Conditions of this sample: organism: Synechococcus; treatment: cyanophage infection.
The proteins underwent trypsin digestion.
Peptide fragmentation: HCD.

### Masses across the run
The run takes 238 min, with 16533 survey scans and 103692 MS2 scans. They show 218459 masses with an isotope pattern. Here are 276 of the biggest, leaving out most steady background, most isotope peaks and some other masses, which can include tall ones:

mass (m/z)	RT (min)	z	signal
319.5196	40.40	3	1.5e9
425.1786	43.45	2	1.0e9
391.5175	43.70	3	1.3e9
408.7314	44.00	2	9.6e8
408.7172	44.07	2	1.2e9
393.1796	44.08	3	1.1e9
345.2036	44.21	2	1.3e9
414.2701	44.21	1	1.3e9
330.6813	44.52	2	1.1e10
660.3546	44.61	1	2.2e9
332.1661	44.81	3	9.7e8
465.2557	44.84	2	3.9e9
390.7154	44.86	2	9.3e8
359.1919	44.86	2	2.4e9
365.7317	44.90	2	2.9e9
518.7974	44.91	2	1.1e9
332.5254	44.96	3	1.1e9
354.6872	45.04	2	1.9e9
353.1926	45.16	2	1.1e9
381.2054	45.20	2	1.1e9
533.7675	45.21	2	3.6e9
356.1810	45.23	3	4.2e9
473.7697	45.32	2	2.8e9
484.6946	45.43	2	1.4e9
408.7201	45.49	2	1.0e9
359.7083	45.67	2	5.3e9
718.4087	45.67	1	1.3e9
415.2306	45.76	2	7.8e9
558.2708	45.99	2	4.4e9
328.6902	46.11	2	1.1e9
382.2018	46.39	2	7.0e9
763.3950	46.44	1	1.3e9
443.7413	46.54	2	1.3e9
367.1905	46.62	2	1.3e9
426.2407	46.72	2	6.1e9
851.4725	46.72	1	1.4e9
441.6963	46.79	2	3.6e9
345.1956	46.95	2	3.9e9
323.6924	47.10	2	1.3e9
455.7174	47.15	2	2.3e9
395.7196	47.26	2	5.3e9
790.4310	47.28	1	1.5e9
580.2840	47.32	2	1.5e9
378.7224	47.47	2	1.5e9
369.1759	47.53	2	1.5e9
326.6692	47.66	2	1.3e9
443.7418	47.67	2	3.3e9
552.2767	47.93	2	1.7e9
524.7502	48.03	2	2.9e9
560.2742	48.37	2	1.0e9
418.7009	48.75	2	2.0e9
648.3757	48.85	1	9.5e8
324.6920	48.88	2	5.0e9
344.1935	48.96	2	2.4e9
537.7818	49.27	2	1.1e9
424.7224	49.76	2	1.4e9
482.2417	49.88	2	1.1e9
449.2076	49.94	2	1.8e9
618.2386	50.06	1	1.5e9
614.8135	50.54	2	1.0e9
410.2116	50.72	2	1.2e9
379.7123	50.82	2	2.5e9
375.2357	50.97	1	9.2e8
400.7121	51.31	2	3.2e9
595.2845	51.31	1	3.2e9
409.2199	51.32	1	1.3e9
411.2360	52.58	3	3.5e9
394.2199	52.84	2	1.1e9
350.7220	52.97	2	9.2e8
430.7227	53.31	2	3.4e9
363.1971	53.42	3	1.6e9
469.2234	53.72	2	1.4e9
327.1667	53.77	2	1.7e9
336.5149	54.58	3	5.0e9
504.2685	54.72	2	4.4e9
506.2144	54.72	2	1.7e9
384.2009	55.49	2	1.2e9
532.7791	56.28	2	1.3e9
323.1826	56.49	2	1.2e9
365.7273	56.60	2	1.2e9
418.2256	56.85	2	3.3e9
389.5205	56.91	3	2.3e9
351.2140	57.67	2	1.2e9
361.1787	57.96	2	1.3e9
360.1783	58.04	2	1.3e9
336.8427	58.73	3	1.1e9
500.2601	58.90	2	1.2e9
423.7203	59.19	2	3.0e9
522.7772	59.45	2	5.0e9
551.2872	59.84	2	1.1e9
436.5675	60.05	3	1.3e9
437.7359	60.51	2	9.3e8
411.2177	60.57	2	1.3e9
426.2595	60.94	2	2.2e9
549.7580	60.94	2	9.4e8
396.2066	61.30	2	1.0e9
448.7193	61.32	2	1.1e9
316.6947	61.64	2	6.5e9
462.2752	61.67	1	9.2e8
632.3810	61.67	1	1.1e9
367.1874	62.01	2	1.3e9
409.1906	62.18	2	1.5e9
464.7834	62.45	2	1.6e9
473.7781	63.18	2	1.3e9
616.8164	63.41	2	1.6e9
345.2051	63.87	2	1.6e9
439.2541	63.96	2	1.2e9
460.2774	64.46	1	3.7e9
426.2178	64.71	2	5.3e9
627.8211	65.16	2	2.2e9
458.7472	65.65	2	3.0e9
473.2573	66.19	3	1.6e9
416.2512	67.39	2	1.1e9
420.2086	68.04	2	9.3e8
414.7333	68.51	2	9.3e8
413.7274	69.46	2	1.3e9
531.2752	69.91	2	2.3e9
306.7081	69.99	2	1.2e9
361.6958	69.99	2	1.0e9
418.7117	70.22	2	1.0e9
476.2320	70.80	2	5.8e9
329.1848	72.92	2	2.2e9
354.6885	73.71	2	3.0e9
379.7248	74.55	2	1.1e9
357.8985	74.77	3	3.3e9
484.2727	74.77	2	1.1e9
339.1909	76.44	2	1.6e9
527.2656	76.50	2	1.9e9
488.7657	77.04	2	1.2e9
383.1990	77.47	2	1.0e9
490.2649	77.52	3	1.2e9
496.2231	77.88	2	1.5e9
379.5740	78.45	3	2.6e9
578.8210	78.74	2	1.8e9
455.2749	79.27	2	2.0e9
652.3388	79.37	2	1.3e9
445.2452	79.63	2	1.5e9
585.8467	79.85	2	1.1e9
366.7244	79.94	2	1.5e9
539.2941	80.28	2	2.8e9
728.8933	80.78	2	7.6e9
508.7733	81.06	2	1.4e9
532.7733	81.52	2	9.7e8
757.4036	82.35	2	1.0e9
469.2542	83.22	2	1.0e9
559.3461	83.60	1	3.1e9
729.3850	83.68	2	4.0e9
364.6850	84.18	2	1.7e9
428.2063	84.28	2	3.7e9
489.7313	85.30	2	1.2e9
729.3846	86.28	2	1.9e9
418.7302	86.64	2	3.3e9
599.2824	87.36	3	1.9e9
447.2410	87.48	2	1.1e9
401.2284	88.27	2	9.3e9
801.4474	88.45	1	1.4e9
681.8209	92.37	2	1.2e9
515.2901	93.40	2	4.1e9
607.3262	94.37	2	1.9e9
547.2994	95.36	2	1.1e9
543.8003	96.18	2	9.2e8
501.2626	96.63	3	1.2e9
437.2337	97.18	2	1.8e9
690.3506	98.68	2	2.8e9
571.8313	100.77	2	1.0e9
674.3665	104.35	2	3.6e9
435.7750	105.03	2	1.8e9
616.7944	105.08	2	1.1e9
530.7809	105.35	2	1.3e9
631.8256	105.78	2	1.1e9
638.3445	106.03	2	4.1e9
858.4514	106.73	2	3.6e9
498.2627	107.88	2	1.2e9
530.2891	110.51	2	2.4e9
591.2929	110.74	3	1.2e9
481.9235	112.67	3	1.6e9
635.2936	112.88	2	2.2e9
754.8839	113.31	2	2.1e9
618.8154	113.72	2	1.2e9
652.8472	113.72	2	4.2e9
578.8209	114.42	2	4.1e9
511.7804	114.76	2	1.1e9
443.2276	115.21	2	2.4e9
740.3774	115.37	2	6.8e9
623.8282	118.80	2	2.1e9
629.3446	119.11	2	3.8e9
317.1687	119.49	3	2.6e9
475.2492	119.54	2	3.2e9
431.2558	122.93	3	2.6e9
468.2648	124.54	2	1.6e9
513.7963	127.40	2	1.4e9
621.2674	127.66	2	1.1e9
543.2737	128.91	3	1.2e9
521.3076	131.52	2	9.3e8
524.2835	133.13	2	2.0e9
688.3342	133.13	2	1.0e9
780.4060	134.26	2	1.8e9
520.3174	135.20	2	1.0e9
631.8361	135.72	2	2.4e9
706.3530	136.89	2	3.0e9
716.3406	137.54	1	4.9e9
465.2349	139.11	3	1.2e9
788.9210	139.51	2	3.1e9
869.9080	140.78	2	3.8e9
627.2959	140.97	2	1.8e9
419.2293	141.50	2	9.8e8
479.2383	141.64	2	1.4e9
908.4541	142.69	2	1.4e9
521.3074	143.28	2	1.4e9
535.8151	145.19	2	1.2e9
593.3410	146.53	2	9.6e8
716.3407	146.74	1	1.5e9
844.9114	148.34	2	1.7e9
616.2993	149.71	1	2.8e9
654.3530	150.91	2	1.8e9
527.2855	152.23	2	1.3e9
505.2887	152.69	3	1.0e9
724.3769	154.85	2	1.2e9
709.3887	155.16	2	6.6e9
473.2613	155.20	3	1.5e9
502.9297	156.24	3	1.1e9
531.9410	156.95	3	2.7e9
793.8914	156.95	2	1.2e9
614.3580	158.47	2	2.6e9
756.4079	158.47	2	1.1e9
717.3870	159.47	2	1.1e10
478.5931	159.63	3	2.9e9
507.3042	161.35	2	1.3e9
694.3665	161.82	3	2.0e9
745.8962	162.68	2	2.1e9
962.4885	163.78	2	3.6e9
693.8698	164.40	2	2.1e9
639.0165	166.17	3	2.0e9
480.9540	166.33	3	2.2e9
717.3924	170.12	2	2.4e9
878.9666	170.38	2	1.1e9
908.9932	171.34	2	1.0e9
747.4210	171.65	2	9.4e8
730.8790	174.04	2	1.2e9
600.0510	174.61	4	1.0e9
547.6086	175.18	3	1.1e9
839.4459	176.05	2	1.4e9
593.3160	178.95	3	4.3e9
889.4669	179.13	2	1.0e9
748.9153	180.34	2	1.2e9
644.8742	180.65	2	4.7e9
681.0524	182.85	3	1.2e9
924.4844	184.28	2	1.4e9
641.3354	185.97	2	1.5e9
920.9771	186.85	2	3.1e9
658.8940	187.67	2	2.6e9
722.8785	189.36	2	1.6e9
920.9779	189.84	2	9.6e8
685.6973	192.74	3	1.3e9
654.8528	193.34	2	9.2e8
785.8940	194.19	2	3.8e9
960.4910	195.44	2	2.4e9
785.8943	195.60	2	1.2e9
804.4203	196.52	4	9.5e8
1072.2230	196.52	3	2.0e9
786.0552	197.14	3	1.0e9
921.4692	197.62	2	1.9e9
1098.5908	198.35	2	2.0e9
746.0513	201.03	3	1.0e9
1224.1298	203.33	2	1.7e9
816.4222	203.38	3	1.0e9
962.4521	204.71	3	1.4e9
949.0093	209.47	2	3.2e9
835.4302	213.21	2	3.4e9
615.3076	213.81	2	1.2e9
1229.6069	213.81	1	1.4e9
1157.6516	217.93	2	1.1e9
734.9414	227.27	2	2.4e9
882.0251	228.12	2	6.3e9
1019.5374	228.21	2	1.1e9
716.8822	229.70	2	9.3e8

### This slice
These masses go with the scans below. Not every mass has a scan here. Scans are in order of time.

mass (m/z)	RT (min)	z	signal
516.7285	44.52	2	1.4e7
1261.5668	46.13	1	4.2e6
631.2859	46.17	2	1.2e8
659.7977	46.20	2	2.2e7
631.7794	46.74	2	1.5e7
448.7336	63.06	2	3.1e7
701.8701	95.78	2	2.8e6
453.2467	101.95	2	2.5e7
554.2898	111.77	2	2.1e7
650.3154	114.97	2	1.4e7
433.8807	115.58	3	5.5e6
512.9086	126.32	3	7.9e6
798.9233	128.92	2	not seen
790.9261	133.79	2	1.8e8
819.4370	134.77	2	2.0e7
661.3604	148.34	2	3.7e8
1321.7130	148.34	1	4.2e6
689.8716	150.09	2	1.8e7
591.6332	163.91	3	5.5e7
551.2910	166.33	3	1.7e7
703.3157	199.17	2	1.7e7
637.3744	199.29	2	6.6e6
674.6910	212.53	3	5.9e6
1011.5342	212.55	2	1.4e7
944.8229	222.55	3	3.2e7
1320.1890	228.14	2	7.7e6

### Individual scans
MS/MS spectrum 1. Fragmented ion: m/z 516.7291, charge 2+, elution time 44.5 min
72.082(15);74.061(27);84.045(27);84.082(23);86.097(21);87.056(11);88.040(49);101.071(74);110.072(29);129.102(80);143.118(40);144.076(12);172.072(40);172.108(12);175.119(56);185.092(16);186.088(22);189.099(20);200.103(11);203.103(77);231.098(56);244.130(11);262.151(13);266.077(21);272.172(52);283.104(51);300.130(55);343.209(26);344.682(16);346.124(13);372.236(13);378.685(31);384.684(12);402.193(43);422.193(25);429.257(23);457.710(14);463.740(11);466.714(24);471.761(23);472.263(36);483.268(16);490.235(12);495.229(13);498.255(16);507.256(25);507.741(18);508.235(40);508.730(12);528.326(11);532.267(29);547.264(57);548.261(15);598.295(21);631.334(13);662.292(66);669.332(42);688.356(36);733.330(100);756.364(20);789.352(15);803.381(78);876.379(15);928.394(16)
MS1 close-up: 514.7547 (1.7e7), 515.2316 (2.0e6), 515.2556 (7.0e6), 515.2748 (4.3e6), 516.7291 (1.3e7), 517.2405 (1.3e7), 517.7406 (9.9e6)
Likeliest peptide: NGQADGM(ox)APR
Reliability: 0.99
Interpreted peaks: y1+ at 175.119 | y2+ at 272.172 | y3+ at 343.209 | y5+ at 547.264 | y6+ at 662.292 | y7+ at 733.330 | b2+ at 172.072 | b3+ at 300.130 | y5-CH4SO+ at 483.268 | y6-CH4SO+ at 598.295 | y7-CH4SO+ at 669.332 | y8-H2O++ at 422.193 | b3-NH3+ at 283.104 | a1+ at 87.056 | a2+ at 144.076 | immonium Q-NH3 at 84.045 | immonium D at 88.040 | immonium Q at 101.071

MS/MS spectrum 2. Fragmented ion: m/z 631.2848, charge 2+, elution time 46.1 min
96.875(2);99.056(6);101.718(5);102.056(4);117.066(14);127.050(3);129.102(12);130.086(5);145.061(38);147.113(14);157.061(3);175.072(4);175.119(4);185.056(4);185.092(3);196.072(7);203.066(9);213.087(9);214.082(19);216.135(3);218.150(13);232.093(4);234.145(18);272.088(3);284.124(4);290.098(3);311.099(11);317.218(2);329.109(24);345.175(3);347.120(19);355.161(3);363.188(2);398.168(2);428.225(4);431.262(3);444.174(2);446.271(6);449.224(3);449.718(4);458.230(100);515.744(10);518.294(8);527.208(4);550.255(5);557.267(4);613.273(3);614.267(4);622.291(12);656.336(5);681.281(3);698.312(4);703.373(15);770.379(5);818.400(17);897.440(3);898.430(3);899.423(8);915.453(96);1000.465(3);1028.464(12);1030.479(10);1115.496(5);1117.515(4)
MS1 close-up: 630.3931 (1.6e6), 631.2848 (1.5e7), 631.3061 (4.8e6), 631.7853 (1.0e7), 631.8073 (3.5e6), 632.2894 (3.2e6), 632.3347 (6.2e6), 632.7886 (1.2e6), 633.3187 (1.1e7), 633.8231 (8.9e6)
Likeliest peptide: GSSDPDANSNVAK
Reliability: 0.99
Interpreted peaks: y1+ at 147.113 | y2+ at 218.150 | y3+ at 317.218 | y4+ at 431.262 | y5+ at 518.294 | y7+ at 703.373 | y8+ at 818.400 | y9+ at 915.453 | y9++ at 458.230 | y10+ at 1030.479 | y10++ at 515.744 | y11+ at 1117.515 | b2+ at 145.061 | b3+ at 232.093 | b4+ at 347.120 | b5+ at 444.174 | y1-H2O+ at 129.102 | y1-NH3+ at 130.086 | y9-H2O+ at 897.440 | y9-NH3+ at 898.430 | y9-H2O++ at 449.224 | y9-NH3++ at 449.718 | y11-H2O++ at 550.255 | b2-H2O+ at 127.050 | b3-H2O+ at 214.082 | b4-H2O+ at 329.109 | a2+ at 117.066 | internal-SS-H2O at 157.061 | internal-SS at 175.072 | internal-SD-H2O at 185.056 | internal-DP-CO at 185.092 | internal-SD at 203.066 | internal-DP at 213.087 | internal-SSD-H2O at 272.088 | internal-PDA at 284.124 | internal-SSD at 290.098 | internal-PDAN at 398.168

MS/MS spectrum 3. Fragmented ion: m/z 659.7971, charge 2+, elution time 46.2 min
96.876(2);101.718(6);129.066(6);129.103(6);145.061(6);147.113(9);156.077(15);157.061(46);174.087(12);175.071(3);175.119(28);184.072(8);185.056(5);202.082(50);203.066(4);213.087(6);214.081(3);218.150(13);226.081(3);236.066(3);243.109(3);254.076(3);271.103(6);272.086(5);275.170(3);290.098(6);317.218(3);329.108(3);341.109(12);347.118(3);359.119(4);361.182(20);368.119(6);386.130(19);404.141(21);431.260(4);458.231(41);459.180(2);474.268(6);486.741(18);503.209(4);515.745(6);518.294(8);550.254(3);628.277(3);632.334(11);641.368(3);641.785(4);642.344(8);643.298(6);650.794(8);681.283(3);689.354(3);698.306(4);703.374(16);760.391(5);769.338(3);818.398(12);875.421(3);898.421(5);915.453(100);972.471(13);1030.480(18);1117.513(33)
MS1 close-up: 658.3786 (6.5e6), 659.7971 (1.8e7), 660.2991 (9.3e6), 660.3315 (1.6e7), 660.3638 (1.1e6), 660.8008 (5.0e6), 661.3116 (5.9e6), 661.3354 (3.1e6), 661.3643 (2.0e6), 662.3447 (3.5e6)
Relative to scan 2, this peptide measures about 57.02 Da heavier. The peaks in common include scan 2's y5+, y7+, y8+, y9+, y9++, y10+, y10++ and y11+. Moved by the same mass: scan 2's b2+ to 202.082, b4+ to 404.141.
Likeliest peptide: (cam)-GSSDPDANSNVAK
Reliability: 0.70
Interpreted peaks: y1+ at 147.113 | y2+ at 218.150 | y3+ at 317.218 | y4+ at 431.260 | y5+ at 518.294 | y6+ at 632.334 | y7+ at 703.374 | y8+ at 818.398 | y9+ at 915.453 | y9++ at 458.231 | y10+ at 1030.480 | y10++ at 515.745 | y11+ at 1117.513 | b2+ at 202.082 | b4+ at 404.141 | y1-H2O+ at 129.103 | y9-NH3+ at 898.421 | y11-H2O++ at 550.254 | b2-H2O+ at 184.072 | b3-H2O+ at 271.103 | b4-H2O+ at 386.130 | a2+ at 174.087 | prec-H2O++ at 650.794 | internal-SS-H2O at 157.061 | internal-SS at 175.071 | internal-SD-H2O at 185.056 | internal-SD at 203.066 | internal-DP at 213.087 | internal-SSD-H2O at 272.086 | internal-SSD at 290.098

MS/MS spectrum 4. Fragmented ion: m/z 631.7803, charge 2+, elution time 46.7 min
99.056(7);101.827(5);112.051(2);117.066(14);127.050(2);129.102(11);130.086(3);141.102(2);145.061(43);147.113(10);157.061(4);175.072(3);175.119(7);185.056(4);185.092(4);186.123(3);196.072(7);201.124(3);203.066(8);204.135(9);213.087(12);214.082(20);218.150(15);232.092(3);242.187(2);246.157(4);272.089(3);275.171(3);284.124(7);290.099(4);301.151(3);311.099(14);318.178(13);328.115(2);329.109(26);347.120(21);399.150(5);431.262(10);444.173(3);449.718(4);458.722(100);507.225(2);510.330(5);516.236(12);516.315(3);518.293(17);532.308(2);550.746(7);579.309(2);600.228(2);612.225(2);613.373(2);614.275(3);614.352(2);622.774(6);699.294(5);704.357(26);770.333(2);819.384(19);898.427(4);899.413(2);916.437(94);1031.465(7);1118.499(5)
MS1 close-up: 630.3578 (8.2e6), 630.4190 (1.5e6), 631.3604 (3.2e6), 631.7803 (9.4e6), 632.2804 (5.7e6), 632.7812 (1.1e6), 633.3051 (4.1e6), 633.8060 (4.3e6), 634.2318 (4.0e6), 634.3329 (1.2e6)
Against scan 2, the neutral mass is about 0.99 Da heavier. Recurring here: that scan's b2+, b3+, b4+, b5+, y1+, y2+, y4+ and y5+. Moved by the same mass, divided by the ion's charge: scan 2's y7+ to 704.357, y8+ to 819.384, y9+ to 916.437, y9++ to 458.722, y10+ to 1031.465.
Likeliest peptide: GSSDPDAN(deam)SNVAK
Reliability: 0.98
Interpreted peaks: y1+ at 147.113 | y2+ at 218.150 | y4+ at 431.262 | y5+ at 518.293 | y7+ at 704.357 | y8+ at 819.384 | y9+ at 916.437 | y9++ at 458.722 | y10+ at 1031.465 | y10++ at 516.236 | y11+ at 1118.499 | b2+ at 145.061 | b3+ at 232.092 | b4+ at 347.120 | b5+ at 444.173 | y1-H2O+ at 129.102 | y1-NH3+ at 130.086 | y2-NH3+ at 201.124 | y9-H2O+ at 898.427 | y9-NH3+ at 899.413 | y9-H2O++ at 449.718 | y10-H2O++ at 507.225 | y11-H2O++ at 550.746 | b2-H2O+ at 127.050 | b3-H2O+ at 214.082 | b4-H2O+ at 329.109 | b7-H2O+ at 612.225 | a2+ at 117.066 | prec-H2O++ at 622.774 | internal-SS-H2O at 157.061 | internal-SS at 175.072 | internal-SD-H2O at 185.056 | internal-DP-CO at 185.092 | internal-SD at 203.066 | internal-DP at 213.087 | internal-SSD-H2O at 272.089 | internal-PDA at 284.124 | internal-SSD at 290.099 | internal-SNV at 301.151 | internal-DPD at 328.115 | internal-DPDA at 399.150 | internal-PDAN(deam)SN at 600.228

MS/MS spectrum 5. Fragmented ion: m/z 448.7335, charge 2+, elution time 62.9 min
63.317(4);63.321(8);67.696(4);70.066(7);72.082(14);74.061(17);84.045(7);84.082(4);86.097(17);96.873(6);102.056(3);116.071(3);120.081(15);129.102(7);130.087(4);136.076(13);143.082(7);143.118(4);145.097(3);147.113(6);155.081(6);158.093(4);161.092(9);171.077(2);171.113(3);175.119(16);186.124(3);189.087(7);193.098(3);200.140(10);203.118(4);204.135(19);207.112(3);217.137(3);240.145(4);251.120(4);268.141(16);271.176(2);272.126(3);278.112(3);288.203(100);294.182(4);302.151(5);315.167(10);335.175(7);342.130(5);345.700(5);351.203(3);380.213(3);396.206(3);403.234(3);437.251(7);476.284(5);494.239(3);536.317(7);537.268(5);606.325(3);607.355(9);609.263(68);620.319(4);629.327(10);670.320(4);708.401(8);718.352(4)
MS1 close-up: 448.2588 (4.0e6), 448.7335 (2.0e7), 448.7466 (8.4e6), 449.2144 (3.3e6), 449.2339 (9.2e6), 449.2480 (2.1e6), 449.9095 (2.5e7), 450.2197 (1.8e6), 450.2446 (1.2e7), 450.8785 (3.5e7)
Likeliest peptide: (pyro)-QRPEDIR
Reliability: 0.95
Interpreted peaks: y1+ at 175.119 | y2+ at 288.203 | y3+ at 403.234 | y5+ at 629.327 | y5++ at 315.167 | b2+ at 268.141 | b4+ at 494.239 | b5+ at 609.263 | y1-NH3+ at 158.093 | y2-NH3+ at 271.176 | a1+ at 84.045 | a2+ at 240.145 | internal-PED at 342.130 | immonium P at 70.066 | immonium L/I at 86.097 | immonium E at 102.056
Likely also present: TSTAVYVR, 2+, precursor 448.75. Ions: b2+ at 189.087 | y3+ at 437.251 | y4+ at 536.317 | y5+ at 607.355 | y6+ at 708.401

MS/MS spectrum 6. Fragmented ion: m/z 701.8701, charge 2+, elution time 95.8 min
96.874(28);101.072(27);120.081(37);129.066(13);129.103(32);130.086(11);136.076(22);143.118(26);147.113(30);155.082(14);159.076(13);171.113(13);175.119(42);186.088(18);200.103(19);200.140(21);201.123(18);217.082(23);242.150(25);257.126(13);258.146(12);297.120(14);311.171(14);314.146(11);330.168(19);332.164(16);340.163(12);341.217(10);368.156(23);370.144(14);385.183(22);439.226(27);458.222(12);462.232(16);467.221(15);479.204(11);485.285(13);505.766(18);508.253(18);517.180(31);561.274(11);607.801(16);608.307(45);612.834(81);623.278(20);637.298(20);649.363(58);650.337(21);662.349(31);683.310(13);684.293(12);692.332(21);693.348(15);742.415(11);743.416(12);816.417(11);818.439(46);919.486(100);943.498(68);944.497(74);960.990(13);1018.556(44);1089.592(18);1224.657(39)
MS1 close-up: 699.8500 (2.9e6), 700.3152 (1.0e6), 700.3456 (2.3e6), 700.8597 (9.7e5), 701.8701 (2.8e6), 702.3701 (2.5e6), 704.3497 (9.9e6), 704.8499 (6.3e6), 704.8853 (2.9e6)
Likeliest peptide: GAANAVTGVSLGGSNK
Reliability: 0.99
Interpreted peaks: y1+ at 147.113 | y5+ at 462.232 | y7+ at 662.349 | y9+ at 818.439 | y10+ at 919.486 | y11+ at 1018.556 | y12+ at 1089.592 | b2+ at 129.066 | b3+ at 200.103 | b4+ at 314.146 | b5+ at 385.183 | y1-H2O+ at 129.103 | y1-NH3+ at 130.086 | b4-NH3+ at 297.120 | b5-NH3+ at 368.156 | b6-NH3+ at 467.221 | a2+ at 101.072 | internal-AAN at 257.126 | internal-VTG at 258.146

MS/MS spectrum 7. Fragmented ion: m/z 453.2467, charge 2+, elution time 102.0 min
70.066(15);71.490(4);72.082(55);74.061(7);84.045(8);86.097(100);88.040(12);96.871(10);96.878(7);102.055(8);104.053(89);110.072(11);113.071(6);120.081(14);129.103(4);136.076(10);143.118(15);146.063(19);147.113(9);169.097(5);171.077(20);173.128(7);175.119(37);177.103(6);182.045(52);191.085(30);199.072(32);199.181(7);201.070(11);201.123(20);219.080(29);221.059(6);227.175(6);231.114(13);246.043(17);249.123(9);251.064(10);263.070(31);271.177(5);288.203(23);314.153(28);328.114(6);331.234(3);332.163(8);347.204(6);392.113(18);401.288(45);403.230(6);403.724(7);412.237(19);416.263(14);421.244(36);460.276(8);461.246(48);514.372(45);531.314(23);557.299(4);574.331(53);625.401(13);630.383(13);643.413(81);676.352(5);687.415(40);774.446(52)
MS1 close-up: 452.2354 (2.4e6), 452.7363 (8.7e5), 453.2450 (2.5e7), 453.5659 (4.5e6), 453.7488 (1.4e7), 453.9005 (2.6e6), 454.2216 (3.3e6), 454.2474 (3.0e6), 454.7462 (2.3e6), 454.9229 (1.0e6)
Likeliest peptide: MSLLNTAR
Reliability: 0.99
Interpreted peaks: y1+ at 175.119 | y3+ at 347.204 | y4+ at 461.246 | y5+ at 574.331 | y6+ at 687.415 | y7+ at 774.446 | b2+ at 219.080 | b3+ at 332.163 | y5-NH3+ at 557.299 | b2-H2O+ at 201.070 | b3-H2O+ at 314.153 | a2+ at 191.085 | immonium T at 74.061 | immonium L/I at 86.097 | immonium M at 104.053
Likely also present: DM(ox)EIILR, 2+, precursor 453.24. Ions: b2+ at 263.070 | y2+ at 288.203 | b3+ at 392.113 | y3+ at 401.288 | y4+ at 514.372 | y5+ at 643.413

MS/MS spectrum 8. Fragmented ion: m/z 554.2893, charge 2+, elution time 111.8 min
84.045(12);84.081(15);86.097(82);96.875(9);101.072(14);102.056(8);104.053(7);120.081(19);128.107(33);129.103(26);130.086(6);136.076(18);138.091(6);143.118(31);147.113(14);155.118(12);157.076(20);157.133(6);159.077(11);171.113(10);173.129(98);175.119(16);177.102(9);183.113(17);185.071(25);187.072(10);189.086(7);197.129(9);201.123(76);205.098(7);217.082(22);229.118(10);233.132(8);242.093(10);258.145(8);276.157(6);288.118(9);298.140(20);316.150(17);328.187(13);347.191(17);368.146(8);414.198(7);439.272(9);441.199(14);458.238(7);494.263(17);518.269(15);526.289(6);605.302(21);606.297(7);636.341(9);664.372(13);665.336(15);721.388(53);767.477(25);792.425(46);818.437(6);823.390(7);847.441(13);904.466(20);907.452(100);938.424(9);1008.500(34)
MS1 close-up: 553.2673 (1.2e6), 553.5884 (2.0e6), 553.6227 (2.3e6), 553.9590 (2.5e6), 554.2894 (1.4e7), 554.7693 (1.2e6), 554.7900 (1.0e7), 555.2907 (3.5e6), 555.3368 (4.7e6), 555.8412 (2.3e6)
Likeliest peptide: VTDAGGLFAEK
Reliability: 0.99
Interpreted peaks: y1+ at 147.113 | y2+ at 276.157 | y3+ at 347.191 | y4+ at 494.263 | y6+ at 664.372 | y7+ at 721.388 | y8+ at 792.425 | y9+ at 907.452 | y10+ at 1008.500 | b2+ at 201.123 | b3+ at 316.150 | y1-H2O+ at 129.103 | y1-NH3+ at 130.086 | y2-H2O+ at 258.145 | b2-H2O+ at 183.113 | b3-H2O+ at 298.140 | a2+ at 173.129 | internal-GL-CO at 143.118 | internal-DA-CO at 159.077 | internal-GL at 171.113 | internal-DA at 187.072 | internal-TD-CO at 189.086 | internal-TD at 217.082 | internal-TDA at 288.118 | immonium E-H2O at 84.045 | immonium K-NH3 at 84.081 | immonium L/I at 86.097 | immonium E at 102.056 | immonium F at 120.081

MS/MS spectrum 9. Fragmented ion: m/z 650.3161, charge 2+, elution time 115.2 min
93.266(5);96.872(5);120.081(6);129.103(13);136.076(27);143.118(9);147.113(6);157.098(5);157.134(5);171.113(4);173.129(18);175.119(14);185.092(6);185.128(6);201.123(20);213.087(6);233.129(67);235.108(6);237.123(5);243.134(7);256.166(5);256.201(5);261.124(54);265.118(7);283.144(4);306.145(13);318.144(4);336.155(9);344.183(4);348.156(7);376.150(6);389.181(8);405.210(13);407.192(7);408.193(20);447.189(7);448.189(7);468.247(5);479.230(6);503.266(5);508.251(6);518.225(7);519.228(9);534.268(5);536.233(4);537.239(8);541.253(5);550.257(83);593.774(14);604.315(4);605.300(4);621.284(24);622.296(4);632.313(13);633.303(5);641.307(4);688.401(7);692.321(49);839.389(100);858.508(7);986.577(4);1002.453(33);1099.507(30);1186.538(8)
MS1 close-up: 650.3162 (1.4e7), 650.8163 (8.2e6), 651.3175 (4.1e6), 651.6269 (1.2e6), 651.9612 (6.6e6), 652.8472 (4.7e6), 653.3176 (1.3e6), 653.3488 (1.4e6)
Likeliest peptide: LGDELDLHEMK
Reliability: 0.90
Interpreted peaks: y1+ at 147.113 | y3+ at 407.192 | y10+ at 1186.538 | y10++ at 593.774 | b2+ at 171.113 | y1-H2O+ at 129.103 | y2-NH3+ at 261.124 | y3-H2O+ at 389.181 | a2+ at 143.118 | prec-H2O++ at 641.307

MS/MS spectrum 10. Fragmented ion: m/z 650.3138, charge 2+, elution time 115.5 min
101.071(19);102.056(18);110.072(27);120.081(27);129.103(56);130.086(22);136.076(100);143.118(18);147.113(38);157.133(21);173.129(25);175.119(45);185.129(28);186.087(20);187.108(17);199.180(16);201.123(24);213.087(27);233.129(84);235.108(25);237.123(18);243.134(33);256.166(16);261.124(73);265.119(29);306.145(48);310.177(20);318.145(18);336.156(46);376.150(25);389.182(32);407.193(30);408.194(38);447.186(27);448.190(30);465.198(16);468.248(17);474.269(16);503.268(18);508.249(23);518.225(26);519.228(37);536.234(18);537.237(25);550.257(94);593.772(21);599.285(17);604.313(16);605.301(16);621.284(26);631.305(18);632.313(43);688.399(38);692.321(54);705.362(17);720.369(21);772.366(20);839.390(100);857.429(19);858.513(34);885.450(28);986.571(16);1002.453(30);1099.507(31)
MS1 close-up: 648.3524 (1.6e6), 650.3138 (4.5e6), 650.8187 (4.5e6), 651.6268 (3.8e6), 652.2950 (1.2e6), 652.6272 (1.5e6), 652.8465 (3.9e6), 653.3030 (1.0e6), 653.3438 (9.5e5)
Same precursor as scan 9 and at about the same time. The peaks in common include that scan's y1+, y3+ and y10++.
Likeliest peptide: LGDELDLHEMK
Reliability: 0.90
Interpreted peaks: y1+ at 147.113 | y3+ at 407.193 | y6+ at 772.366 | y7+ at 885.450 | y10++ at 593.772 | y1-H2O+ at 129.103 | y1-NH3+ at 130.086 | y2-NH3+ at 261.124 | y3-H2O+ at 389.182 | a2+ at 143.118 | immonium E at 102.056 | immonium H at 110.072

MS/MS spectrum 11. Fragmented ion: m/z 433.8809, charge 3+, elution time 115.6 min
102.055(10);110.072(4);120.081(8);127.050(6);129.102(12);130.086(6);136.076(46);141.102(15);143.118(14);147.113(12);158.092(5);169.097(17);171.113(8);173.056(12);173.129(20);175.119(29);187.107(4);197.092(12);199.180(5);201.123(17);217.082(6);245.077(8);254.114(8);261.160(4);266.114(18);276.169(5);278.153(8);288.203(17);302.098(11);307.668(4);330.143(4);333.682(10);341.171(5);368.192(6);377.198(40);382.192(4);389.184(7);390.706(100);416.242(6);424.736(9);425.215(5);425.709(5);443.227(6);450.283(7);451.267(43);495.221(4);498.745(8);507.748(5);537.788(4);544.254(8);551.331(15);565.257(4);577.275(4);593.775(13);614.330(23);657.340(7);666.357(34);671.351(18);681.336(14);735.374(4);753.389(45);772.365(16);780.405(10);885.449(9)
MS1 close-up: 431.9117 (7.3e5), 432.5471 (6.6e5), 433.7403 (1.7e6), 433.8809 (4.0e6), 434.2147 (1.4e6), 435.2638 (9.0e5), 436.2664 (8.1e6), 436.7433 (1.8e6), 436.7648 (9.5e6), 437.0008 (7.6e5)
Same neutral mass as scan 9, at another charge and at about the same time. Shared peaks include that scan's b2+, y1+ and y10++.
Likeliest peptide: LGDELDLHEMK
Reliability: 0.99
Interpreted peaks: y1+ at 147.113 | y2+ at 278.153 | y4+ at 544.254 | y5+ at 657.340 | y6+ at 772.365 | y7+ at 885.449 | y7++ at 443.227 | y8++ at 507.748 | y9++ at 565.257 | y10++ at 593.775 | b2+ at 171.113 | y1-H2O+ at 129.102 | y1-NH3+ at 130.086 | y3-H2O+ at 389.184 | y8-H2O++ at 498.745 | a2+ at 143.118 | immonium E at 102.055 | immonium H at 110.072

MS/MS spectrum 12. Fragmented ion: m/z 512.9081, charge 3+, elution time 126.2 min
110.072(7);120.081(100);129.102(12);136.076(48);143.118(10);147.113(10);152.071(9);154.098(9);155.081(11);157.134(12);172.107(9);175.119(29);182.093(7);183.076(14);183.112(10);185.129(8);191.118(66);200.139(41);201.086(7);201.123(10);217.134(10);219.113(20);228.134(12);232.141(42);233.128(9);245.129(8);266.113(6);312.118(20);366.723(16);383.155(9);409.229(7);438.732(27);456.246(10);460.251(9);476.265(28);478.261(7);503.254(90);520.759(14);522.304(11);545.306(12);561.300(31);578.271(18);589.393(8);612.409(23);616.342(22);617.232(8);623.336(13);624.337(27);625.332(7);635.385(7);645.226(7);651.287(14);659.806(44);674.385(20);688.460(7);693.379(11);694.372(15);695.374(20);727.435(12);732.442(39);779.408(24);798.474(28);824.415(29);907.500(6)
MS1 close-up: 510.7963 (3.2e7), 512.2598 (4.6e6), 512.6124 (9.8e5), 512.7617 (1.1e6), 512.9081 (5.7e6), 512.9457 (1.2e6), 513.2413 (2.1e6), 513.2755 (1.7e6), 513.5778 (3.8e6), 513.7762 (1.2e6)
Likeliest peptide: AFYDDNHITIDGR
Reliability: 0.99
Interpreted peaks: y1+ at 175.119 | y2+ at 232.141 | y4+ at 460.251 | y5+ at 561.300 | y6+ at 674.385 | y9++ at 520.759 | y10++ at 578.271 | y11++ at 659.806 | b2+ at 219.113 | y11-NH3++ at 651.287 | a2+ at 191.118 | immonium H at 110.072 | immonium F at 120.081 | immonium Y at 136.076

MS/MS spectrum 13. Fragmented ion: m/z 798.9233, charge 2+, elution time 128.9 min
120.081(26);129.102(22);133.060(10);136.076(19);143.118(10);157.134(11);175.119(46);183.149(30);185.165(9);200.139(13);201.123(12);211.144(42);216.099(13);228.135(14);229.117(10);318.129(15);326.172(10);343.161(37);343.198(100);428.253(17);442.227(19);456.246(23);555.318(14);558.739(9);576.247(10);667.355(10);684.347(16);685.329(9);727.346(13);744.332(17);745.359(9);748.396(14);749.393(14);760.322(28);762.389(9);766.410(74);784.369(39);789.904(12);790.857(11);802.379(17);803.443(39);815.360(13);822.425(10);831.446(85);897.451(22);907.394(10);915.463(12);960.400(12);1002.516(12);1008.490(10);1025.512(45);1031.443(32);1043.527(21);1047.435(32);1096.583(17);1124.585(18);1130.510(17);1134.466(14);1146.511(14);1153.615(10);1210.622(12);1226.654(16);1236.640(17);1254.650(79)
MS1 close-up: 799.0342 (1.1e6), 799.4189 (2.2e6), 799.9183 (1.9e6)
Likeliest peptide: RLP(ox)EGYVPPAGTPLN
Reliability: 0.35
Interpreted peaks: y1+ at 133.060 | y3+ at 343.198 | y8+ at 766.410 | b7+ at 831.446 | b10+ at 1096.583 | b11+ at 1153.615 | b12+ at 1254.650 | y2-H2O+ at 228.135 | y2-NH3+ at 229.117 | y3-NH3+ at 326.172 | y8-H2O+ at 748.396 | y8-NH3+ at 749.393 | b12-H2O+ at 1236.640 | b13-H2O++ at 667.355 | a7+ at 803.443 | a12+ at 1226.654 | immonium Y at 136.076

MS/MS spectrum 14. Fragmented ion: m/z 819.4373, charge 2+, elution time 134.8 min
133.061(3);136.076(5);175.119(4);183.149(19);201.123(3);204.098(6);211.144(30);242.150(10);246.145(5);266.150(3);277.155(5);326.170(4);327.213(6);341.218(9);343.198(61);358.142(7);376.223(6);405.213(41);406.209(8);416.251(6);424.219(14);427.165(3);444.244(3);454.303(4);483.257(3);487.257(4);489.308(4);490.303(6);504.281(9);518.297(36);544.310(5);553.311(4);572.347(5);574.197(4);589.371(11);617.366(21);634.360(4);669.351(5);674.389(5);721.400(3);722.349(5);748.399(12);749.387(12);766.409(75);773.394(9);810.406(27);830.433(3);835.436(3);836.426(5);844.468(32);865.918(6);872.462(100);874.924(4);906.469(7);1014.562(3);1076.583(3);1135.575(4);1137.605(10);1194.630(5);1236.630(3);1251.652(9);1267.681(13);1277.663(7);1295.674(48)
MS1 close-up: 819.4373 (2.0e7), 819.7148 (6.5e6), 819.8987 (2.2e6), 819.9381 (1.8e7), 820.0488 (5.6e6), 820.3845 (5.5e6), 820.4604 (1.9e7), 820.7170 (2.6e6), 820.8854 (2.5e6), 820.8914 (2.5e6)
Likeliest peptide: (cam)-RLPEGYVPPAGTPLN
Reliability: 0.75
Interpreted peaks: y1+ at 133.061 | y2+ at 246.145 | y3+ at 343.198 | y4+ at 444.244 | y7+ at 669.351 | y8+ at 766.409 | b2+ at 327.213 | b4+ at 553.311 | b6+ at 773.394 | b7+ at 872.462 | b10+ at 1137.605 | b11+ at 1194.630 | b12+ at 1295.674 | y3-NH3+ at 326.170 | y5-H2O+ at 483.257 | y8-H2O+ at 748.399 | y8-NH3+ at 749.387 | b12-H2O+ at 1277.663 | a7+ at 844.468 | a12+ at 1267.681 | internal-LP-CO at 183.149 | internal-LP at 211.144 | internal-PPA at 266.150 | internal-PPAGT at 424.219 | immonium Y at 136.076

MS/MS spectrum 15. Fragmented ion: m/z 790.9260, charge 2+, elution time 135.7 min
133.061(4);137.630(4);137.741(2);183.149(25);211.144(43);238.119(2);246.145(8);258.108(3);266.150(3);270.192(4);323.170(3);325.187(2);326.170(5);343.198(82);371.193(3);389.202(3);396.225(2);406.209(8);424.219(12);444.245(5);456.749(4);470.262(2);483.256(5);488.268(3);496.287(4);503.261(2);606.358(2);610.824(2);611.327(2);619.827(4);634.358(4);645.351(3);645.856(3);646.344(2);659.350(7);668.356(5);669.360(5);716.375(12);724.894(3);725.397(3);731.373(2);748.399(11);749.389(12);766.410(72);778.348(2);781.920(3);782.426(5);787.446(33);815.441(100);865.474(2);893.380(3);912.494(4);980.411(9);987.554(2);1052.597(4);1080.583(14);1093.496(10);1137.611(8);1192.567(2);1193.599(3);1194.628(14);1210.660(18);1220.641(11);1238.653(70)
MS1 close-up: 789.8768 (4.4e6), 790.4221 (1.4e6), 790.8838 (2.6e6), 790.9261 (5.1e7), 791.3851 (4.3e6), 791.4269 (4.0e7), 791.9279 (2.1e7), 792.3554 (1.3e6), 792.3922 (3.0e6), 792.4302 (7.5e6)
Likeliest peptide: RLPEGYVPPAGTPLN
Reliability: 0.99
Interpreted peaks: y1+ at 133.061 | y2+ at 246.145 | y3+ at 343.198 | y4+ at 444.245 | y7+ at 669.360 | y8+ at 766.410 | y9+ at 865.474 | b2+ at 270.192 | b4+ at 496.287 | b6+ at 716.375 | b7+ at 815.441 | b8+ at 912.494 | b8++ at 456.749 | b10+ at 1080.583 | b11+ at 1137.611 | b12+ at 1238.653 | b12++ at 619.827 | b13++ at 668.356 | b14++ at 724.894 | y3-H2O+ at 325.187 | y3-NH3+ at 326.170 | y5-H2O+ at 483.256 | y8-H2O+ at 748.399 | y8-NH3+ at 749.389 | b12-H2O+ at 1220.641 | b12-H2O++ at 610.824 | b13-H2O++ at 659.350 | a7+ at 787.446 | a12+ at 1210.660 | prec-H2O++ at 781.920 | internal-LP-CO at 183.149 | internal-LP at 211.144 | internal-PPA at 266.150 | internal-PPAG at 323.170 | internal-PPAGT at 424.219 | b12-H2O++ isotope at 611.327 | b14++ isotope at 725.397 | prec-H2O++ isotope at 782.426

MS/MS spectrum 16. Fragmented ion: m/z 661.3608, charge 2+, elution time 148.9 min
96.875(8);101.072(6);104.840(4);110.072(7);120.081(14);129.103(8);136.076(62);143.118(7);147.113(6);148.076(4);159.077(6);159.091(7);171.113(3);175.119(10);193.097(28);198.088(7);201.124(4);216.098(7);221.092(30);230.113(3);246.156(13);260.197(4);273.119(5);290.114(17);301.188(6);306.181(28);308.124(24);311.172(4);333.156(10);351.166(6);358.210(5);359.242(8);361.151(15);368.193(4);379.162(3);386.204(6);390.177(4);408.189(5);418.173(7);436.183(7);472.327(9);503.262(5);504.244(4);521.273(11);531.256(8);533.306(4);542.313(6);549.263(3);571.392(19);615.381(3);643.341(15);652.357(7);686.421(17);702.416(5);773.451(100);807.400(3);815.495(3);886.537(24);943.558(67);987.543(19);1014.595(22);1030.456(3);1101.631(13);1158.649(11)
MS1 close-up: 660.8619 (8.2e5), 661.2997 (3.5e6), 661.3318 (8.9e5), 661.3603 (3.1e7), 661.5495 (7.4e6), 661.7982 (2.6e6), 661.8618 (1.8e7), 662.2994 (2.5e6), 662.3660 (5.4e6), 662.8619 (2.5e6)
Likeliest peptide: YGSAGISDVLIAR
Reliability: 0.99
Interpreted peaks: y1+ at 175.119 | y2+ at 246.156 | y3+ at 359.242 | y4+ at 472.327 | y5+ at 571.392 | y6+ at 686.421 | y7+ at 773.451 | y8+ at 886.537 | y9+ at 943.558 | y10+ at 1014.595 | y11+ at 1101.631 | y12+ at 1158.649 | b2+ at 221.092 | b3+ at 308.124 | b4+ at 379.162 | b5+ at 436.183 | b6+ at 549.263 | y11-H2O++ at 542.313 | b3-H2O+ at 290.114 | b4-H2O+ at 361.151 | b5-H2O+ at 418.173 | b6-H2O+ at 531.256 | a2+ at 193.097 | a4+ at 351.166 | a5+ at 408.189 | a6+ at 521.273 | prec-H2O++ at 652.357 | internal-GI-CO at 143.118 | internal-SA at 159.077 | internal-GI at 171.113 | internal-GSA-H2O at 198.088 | internal-IS at 201.124 | internal-GSA at 216.098 | internal-GSAG at 273.119 | immonium Y at 136.076

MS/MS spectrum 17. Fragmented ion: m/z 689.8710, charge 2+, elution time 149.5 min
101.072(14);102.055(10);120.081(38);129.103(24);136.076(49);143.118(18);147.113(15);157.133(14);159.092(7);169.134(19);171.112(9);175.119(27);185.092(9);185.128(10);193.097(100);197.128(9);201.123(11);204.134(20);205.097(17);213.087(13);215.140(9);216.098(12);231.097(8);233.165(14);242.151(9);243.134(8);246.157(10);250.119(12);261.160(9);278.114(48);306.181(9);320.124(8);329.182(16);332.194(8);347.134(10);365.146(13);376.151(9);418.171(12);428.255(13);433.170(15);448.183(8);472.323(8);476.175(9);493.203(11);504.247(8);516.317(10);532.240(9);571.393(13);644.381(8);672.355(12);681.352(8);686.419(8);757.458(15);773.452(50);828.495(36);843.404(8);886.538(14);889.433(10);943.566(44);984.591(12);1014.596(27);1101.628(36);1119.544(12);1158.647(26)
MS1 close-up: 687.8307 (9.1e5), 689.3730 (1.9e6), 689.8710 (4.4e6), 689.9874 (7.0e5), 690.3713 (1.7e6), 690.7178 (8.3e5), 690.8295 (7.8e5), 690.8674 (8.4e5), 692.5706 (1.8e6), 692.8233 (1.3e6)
Against scan 16, this peptide measures about 57.02 Da heavier. Recurring here: scan 16's y5+, y6+, y7+, y8+, y9+, y10+, y11+ and y12+. Shifted by that mass: that scan's b2+ to 278.114, b3+ to 365.146, b5+ to 493.203.
Likeliest peptide: (cam)-YGSAGISDVLIAR
Reliability: 0.80
Interpreted peaks: y1+ at 175.119 | y2+ at 246.157 | y4+ at 472.323 | y5+ at 571.393 | y6+ at 686.419 | y7+ at 773.452 | y8+ at 886.538 | y9+ at 943.566 | y10+ at 1014.596 | y11+ at 1101.628 | y12+ at 1158.647 | b2+ at 278.114 | b3+ at 365.146 | b5+ at 493.203 | b3-H2O+ at 347.134 | b4-H2O+ at 418.171 | a1+ at 193.097 | a2+ at 250.119 | prec-NH3++ at 681.352 | internal-GI-CO at 143.118 | internal-IA-CO at 157.133 | internal-GI at 171.112 | internal-IA at 185.128 | internal-IS at 201.123 | internal-GSA at 216.098 | internal-AGI at 242.151 | internal-SAGI at 329.182 | immonium Y at 136.076

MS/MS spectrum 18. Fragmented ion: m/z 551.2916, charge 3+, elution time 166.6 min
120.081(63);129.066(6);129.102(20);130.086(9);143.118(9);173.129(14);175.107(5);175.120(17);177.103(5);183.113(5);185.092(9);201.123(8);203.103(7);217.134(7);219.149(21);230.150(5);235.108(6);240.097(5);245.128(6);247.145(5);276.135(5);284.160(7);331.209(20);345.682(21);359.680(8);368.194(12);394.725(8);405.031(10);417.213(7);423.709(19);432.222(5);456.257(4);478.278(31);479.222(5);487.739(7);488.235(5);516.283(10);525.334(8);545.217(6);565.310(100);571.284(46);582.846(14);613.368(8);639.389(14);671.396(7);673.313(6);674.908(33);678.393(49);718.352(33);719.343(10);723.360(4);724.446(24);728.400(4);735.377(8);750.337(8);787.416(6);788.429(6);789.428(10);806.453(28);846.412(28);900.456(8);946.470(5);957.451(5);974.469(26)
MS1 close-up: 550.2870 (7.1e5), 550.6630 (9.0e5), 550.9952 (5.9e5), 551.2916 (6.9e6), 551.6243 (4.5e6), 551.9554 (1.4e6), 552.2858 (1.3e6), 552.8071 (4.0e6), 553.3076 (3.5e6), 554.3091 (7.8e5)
Likeliest peptide: ADRLDFQQLSFGVR
Reliability: 0.99
Interpreted peaks: y1+ at 175.120 | y3+ at 331.209 | y4+ at 478.278 | y5+ at 565.310 | y6+ at 678.393 | y7+ at 806.453 | b4+ at 456.257 | b5+ at 571.284 | b6+ at 718.352 | b6++ at 359.680 | b7+ at 846.412 | b7++ at 423.709 | b8+ at 974.469 | b8++ at 487.739 | y7-NH3+ at 789.428 | y7-H2O++ at 394.725 | b8-NH3+ at 957.451 | b8-NH3++ at 479.222 | a8+ at 946.470 | internal-LS-CO at 173.129 | internal-LS-H2O at 183.113 | internal-LS at 201.123 | internal-SF at 235.108 | internal-FQ at 276.135 | immonium F at 120.081

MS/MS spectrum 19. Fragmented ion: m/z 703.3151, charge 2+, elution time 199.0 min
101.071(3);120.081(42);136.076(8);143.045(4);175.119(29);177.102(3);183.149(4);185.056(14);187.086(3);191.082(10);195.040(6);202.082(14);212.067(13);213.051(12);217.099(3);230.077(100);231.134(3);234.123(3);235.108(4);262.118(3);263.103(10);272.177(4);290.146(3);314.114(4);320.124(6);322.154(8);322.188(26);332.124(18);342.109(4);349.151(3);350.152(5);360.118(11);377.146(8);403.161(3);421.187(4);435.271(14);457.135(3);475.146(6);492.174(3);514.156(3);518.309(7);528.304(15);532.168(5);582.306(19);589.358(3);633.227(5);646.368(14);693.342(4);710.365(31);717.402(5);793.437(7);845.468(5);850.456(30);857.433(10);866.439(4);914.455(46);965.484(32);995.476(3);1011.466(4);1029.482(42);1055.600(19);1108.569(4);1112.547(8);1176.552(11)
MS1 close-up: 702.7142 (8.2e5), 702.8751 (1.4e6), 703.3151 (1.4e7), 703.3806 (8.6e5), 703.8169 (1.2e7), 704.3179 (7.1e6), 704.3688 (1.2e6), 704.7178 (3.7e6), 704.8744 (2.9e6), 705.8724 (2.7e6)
Likeliest peptide: DNFDGFQM(ox)LFR
Reliability: 0.99
Interpreted peaks: y1+ at 175.119 | y2+ at 322.188 | y3+ at 435.271 | y4+ at 582.306 | y5+ at 710.365 | y6+ at 857.433 | y7+ at 914.455 | y8+ at 1029.482 | y9+ at 1176.552 | b2+ at 230.077 | b3+ at 377.146 | b4+ at 492.174 | y4-CH4SO+ at 518.309 | y5-CH4SO+ at 646.368 | y5-NH3+ at 693.342 | y6-CH4SO+ at 793.437 | y7-CH4SO+ at 850.456 | y8-CH4SO+ at 965.484 | y8-H2O+ at 1011.466 | y9-CH4SO+ at 1112.547 | b2-H2O+ at 212.067 | b2-NH3+ at 213.051 | b3-NH3+ at 360.118 | b4-NH3+ at 475.146 | b5-NH3+ at 532.168 | a2+ at 202.082 | a3+ at 349.151 | internal-NF-CO at 234.123 | internal-FD-CO at 235.108 | internal-NF at 262.118 | internal-FD at 263.103 | internal-FDG at 320.124 | immonium Q at 101.071 | immonium F at 120.081

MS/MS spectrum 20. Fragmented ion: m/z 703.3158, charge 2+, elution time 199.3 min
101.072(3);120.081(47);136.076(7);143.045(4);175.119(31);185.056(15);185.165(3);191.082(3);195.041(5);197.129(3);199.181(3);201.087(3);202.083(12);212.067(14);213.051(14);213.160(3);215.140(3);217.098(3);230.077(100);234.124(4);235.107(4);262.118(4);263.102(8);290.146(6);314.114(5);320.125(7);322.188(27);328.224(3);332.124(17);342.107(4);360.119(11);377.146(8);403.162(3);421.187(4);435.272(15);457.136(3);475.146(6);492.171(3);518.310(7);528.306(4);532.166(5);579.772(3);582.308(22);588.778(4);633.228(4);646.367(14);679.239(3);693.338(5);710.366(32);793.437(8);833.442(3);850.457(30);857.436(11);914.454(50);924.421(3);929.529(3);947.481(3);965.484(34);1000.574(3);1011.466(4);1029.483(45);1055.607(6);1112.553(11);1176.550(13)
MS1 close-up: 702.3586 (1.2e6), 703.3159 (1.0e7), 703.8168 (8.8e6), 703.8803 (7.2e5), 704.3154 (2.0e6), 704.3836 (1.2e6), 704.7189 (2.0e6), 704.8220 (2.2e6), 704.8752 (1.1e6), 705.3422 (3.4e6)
Same precursor as scan 19 and at about the same time. Shared peaks include scan 19's y2+, y3+, y4+, y5+, y6+, y7+, y8+ and y9+.
Likeliest peptide: DNFDGFQM(ox)LFR
Reliability: 0.99
Interpreted peaks: y1+ at 175.119 | y2+ at 322.188 | y3+ at 435.272 | y4+ at 582.308 | y5+ at 710.366 | y6+ at 857.436 | y7+ at 914.454 | y8+ at 1029.483 | y9+ at 1176.550 | y9++ at 588.778 | b2+ at 230.077 | b3+ at 377.146 | b4+ at 492.171 | y4-CH4SO+ at 518.310 | y5-CH4SO+ at 646.367 | y5-NH3+ at 693.338 | y6-CH4SO+ at 793.437 | y7-CH4SO+ at 850.457 | y8-CH4SO+ at 965.484 | y8-H2O+ at 1011.466 | y9-CH4SO+ at 1112.553 | y9-H2O++ at 579.772 | b2-H2O+ at 212.067 | b2-NH3+ at 213.051 | b3-NH3+ at 360.119 | b4-NH3+ at 475.146 | b5-NH3+ at 532.166 | b6-NH3+ at 679.239 | a2+ at 202.083 | internal-NF-CO at 234.124 | internal-FD-CO at 235.107 | internal-NF at 262.118 | internal-FD at 263.102 | internal-FDG at 320.125 | immonium Q at 101.072 | immonium F at 120.081

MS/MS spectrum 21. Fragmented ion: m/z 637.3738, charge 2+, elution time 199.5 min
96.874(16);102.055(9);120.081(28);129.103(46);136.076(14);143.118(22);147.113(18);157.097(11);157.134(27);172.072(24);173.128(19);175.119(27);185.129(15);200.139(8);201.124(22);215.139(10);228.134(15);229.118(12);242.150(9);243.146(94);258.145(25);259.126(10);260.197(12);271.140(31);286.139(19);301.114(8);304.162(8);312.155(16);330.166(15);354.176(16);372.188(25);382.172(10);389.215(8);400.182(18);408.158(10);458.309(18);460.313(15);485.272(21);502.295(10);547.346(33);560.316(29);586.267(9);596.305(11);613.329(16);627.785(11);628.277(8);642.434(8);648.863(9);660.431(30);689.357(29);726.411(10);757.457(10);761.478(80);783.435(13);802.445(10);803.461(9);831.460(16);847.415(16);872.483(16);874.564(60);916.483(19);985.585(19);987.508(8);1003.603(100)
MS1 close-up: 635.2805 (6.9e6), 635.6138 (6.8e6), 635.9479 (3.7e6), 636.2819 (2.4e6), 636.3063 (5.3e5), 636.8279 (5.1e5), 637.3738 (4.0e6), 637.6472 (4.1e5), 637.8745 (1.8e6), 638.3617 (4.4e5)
Likeliest peptide: GGGVELTLSSLLK
Reliability: 0.99
Interpreted peaks: y1+ at 147.113 | y2+ at 260.197 | y4+ at 460.313 | y5+ at 547.346 | y6+ at 660.431 | y7+ at 761.478 | y8+ at 874.564 | y9+ at 1003.603 | b3+ at 172.072 | b4+ at 271.140 | b5+ at 400.182 | y1-H2O+ at 129.103 | y9-H2O+ at 985.585 | b5-H2O+ at 382.172 | b7-H2O+ at 596.305 | a4+ at 243.146 | a5+ at 372.188 | internal-GVE at 286.139 | immonium E at 102.055

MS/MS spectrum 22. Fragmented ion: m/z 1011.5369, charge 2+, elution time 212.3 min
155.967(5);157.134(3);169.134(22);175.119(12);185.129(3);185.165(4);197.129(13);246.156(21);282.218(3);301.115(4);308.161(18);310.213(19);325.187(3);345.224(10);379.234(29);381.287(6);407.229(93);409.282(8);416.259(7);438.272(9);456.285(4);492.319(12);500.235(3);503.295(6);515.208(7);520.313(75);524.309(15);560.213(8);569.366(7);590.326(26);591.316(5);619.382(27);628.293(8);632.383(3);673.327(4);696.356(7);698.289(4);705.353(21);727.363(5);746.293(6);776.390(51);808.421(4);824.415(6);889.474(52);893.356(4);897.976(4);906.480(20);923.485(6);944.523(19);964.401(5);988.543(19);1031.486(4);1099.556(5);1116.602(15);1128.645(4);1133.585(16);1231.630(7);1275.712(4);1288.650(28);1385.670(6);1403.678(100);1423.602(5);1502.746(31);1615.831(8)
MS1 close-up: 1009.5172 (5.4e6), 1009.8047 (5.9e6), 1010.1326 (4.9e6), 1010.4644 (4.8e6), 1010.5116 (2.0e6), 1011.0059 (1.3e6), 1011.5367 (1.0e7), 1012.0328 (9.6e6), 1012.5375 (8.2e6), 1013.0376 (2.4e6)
Likeliest peptide: (pyro)-QVPVLVDGDQVIADSSAVAR
Reliability: 0.90
Interpreted peaks: y1+ at 175.119 | y2+ at 246.156 | y3+ at 345.224 | y4+ at 416.259 | y5+ at 503.295 | y6+ at 590.326 | y7+ at 705.353 | y8+ at 776.390 | y9+ at 889.474 | y10+ at 988.543 | y11+ at 1116.602 | y12+ at 1231.630 | y13+ at 1288.650 | y14+ at 1403.678 | y15+ at 1502.746 | y16+ at 1615.831 | y16++ at 808.421 | y18++ at 906.480 | b3+ at 308.161 | b4+ at 407.229 | b5+ at 520.313 | b6+ at 619.382 | b11+ at 1133.585 | y14-H2O+ at 1385.670 | a4+ at 379.234 | a5+ at 492.319 | internal-IA-CO at 157.134 | internal-VP-CO at 169.134 | internal-IA at 185.129 | internal-VP at 197.129 | internal-GDQ at 301.115 | internal-PVL at 310.213 | internal-VPVL at 409.282 | internal-PVLVD at 524.309

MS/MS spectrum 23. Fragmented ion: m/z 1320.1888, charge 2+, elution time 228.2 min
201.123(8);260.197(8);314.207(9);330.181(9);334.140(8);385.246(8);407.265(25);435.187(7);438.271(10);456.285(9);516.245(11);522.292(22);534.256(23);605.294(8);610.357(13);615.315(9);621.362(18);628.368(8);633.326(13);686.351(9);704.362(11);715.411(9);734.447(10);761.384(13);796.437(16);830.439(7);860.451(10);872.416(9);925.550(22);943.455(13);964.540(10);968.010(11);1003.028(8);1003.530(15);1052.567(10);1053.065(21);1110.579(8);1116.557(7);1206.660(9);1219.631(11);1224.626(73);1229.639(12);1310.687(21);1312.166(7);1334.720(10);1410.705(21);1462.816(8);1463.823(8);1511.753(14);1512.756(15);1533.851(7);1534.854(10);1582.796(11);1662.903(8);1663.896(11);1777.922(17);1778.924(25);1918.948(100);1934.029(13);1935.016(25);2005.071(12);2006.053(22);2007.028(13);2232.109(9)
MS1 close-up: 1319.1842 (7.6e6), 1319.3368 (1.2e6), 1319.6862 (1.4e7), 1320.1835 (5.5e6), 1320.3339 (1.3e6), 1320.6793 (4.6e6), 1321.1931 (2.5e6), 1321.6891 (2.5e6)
Likeliest peptide: VTFADVAGVDEAKQELTEIVDFLK selected as M+2
Reliability: 0.99
Interpreted peaks: y2+ at 260.197 | y3+ at 407.265 | y4+ at 522.292 | y5+ at 621.362 | y6+ at 734.447 | y8+ at 964.540 | y10+ at 1206.660 | y11+ at 1334.720 | y12+ at 1462.816 | y13+ at 1533.851 | y14+ at 1662.903 | y15+ at 1777.922 | y17+ at 1934.029 | y18++ at 1003.028 | y19++ at 1052.567 | b2+ at 201.123 | b5+ at 534.256 | b6+ at 633.326 | b7+ at 704.362 | b8+ at 761.384 | b9+ at 860.451 | b3-H2O+ at 330.181 | b5-H2O+ at 516.245 | b6-H2O+ at 615.315 | b7-H2O+ at 686.351 | b18-H2O++ at 943.455 | internal-FAD at 334.140 | internal-TFAD at 435.187 | y18++ isotope at 1003.530 | y19++ isotope at 1053.065 | y12+ isotope at 1463.823 | y13+ isotope at 1534.854 | y14+ isotope at 1663.896 | y15+ isotope at 1778.924 | y17+ isotope at 1935.016

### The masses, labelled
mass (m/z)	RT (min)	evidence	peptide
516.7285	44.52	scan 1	NGQADGM(ox)APR
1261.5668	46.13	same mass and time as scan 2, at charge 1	GSSDPDANSNVAK
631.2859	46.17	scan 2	GSSDPDANSNVAK
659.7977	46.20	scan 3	(cam)-GSSDPDANSNVAK (uncertain)
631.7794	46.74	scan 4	GSSDPDAN(deam)SNVAK
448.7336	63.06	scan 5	(pyro)-QRPEDIR
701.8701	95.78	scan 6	GAANAVTGVSLGGSNK
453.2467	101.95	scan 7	MSLLNTAR
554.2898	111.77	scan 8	VTDAGGLFAEK
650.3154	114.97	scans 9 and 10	LGDELDLHEMK
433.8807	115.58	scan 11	LGDELDLHEMK
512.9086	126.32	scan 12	AFYDDNHITIDGR
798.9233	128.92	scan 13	RLP(ox)EGYVPPAGTPLN (only a guess)
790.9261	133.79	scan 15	RLPEGYVPPAGTPLN
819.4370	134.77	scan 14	(cam)-RLPEGYVPPAGTPLN (uncertain)
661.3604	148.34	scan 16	YGSAGISDVLIAR
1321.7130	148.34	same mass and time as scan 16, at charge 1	YGSAGISDVLIAR
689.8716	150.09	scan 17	(cam)-YGSAGISDVLIAR (uncertain)
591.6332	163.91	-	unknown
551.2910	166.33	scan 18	ADRLDFQQLSFGVR
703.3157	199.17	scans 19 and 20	DNFDGFQM(ox)LFR
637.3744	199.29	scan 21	GGGVELTLSSLLK
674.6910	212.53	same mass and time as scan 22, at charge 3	(pyro)-QVPVLVDGDQVIADSSAVAR
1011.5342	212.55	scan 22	(pyro)-QVPVLVDGDQVIADSSAVAR
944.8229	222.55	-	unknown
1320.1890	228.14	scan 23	VTFADVAGVDEAKQELTEIVDFLK selected as M+2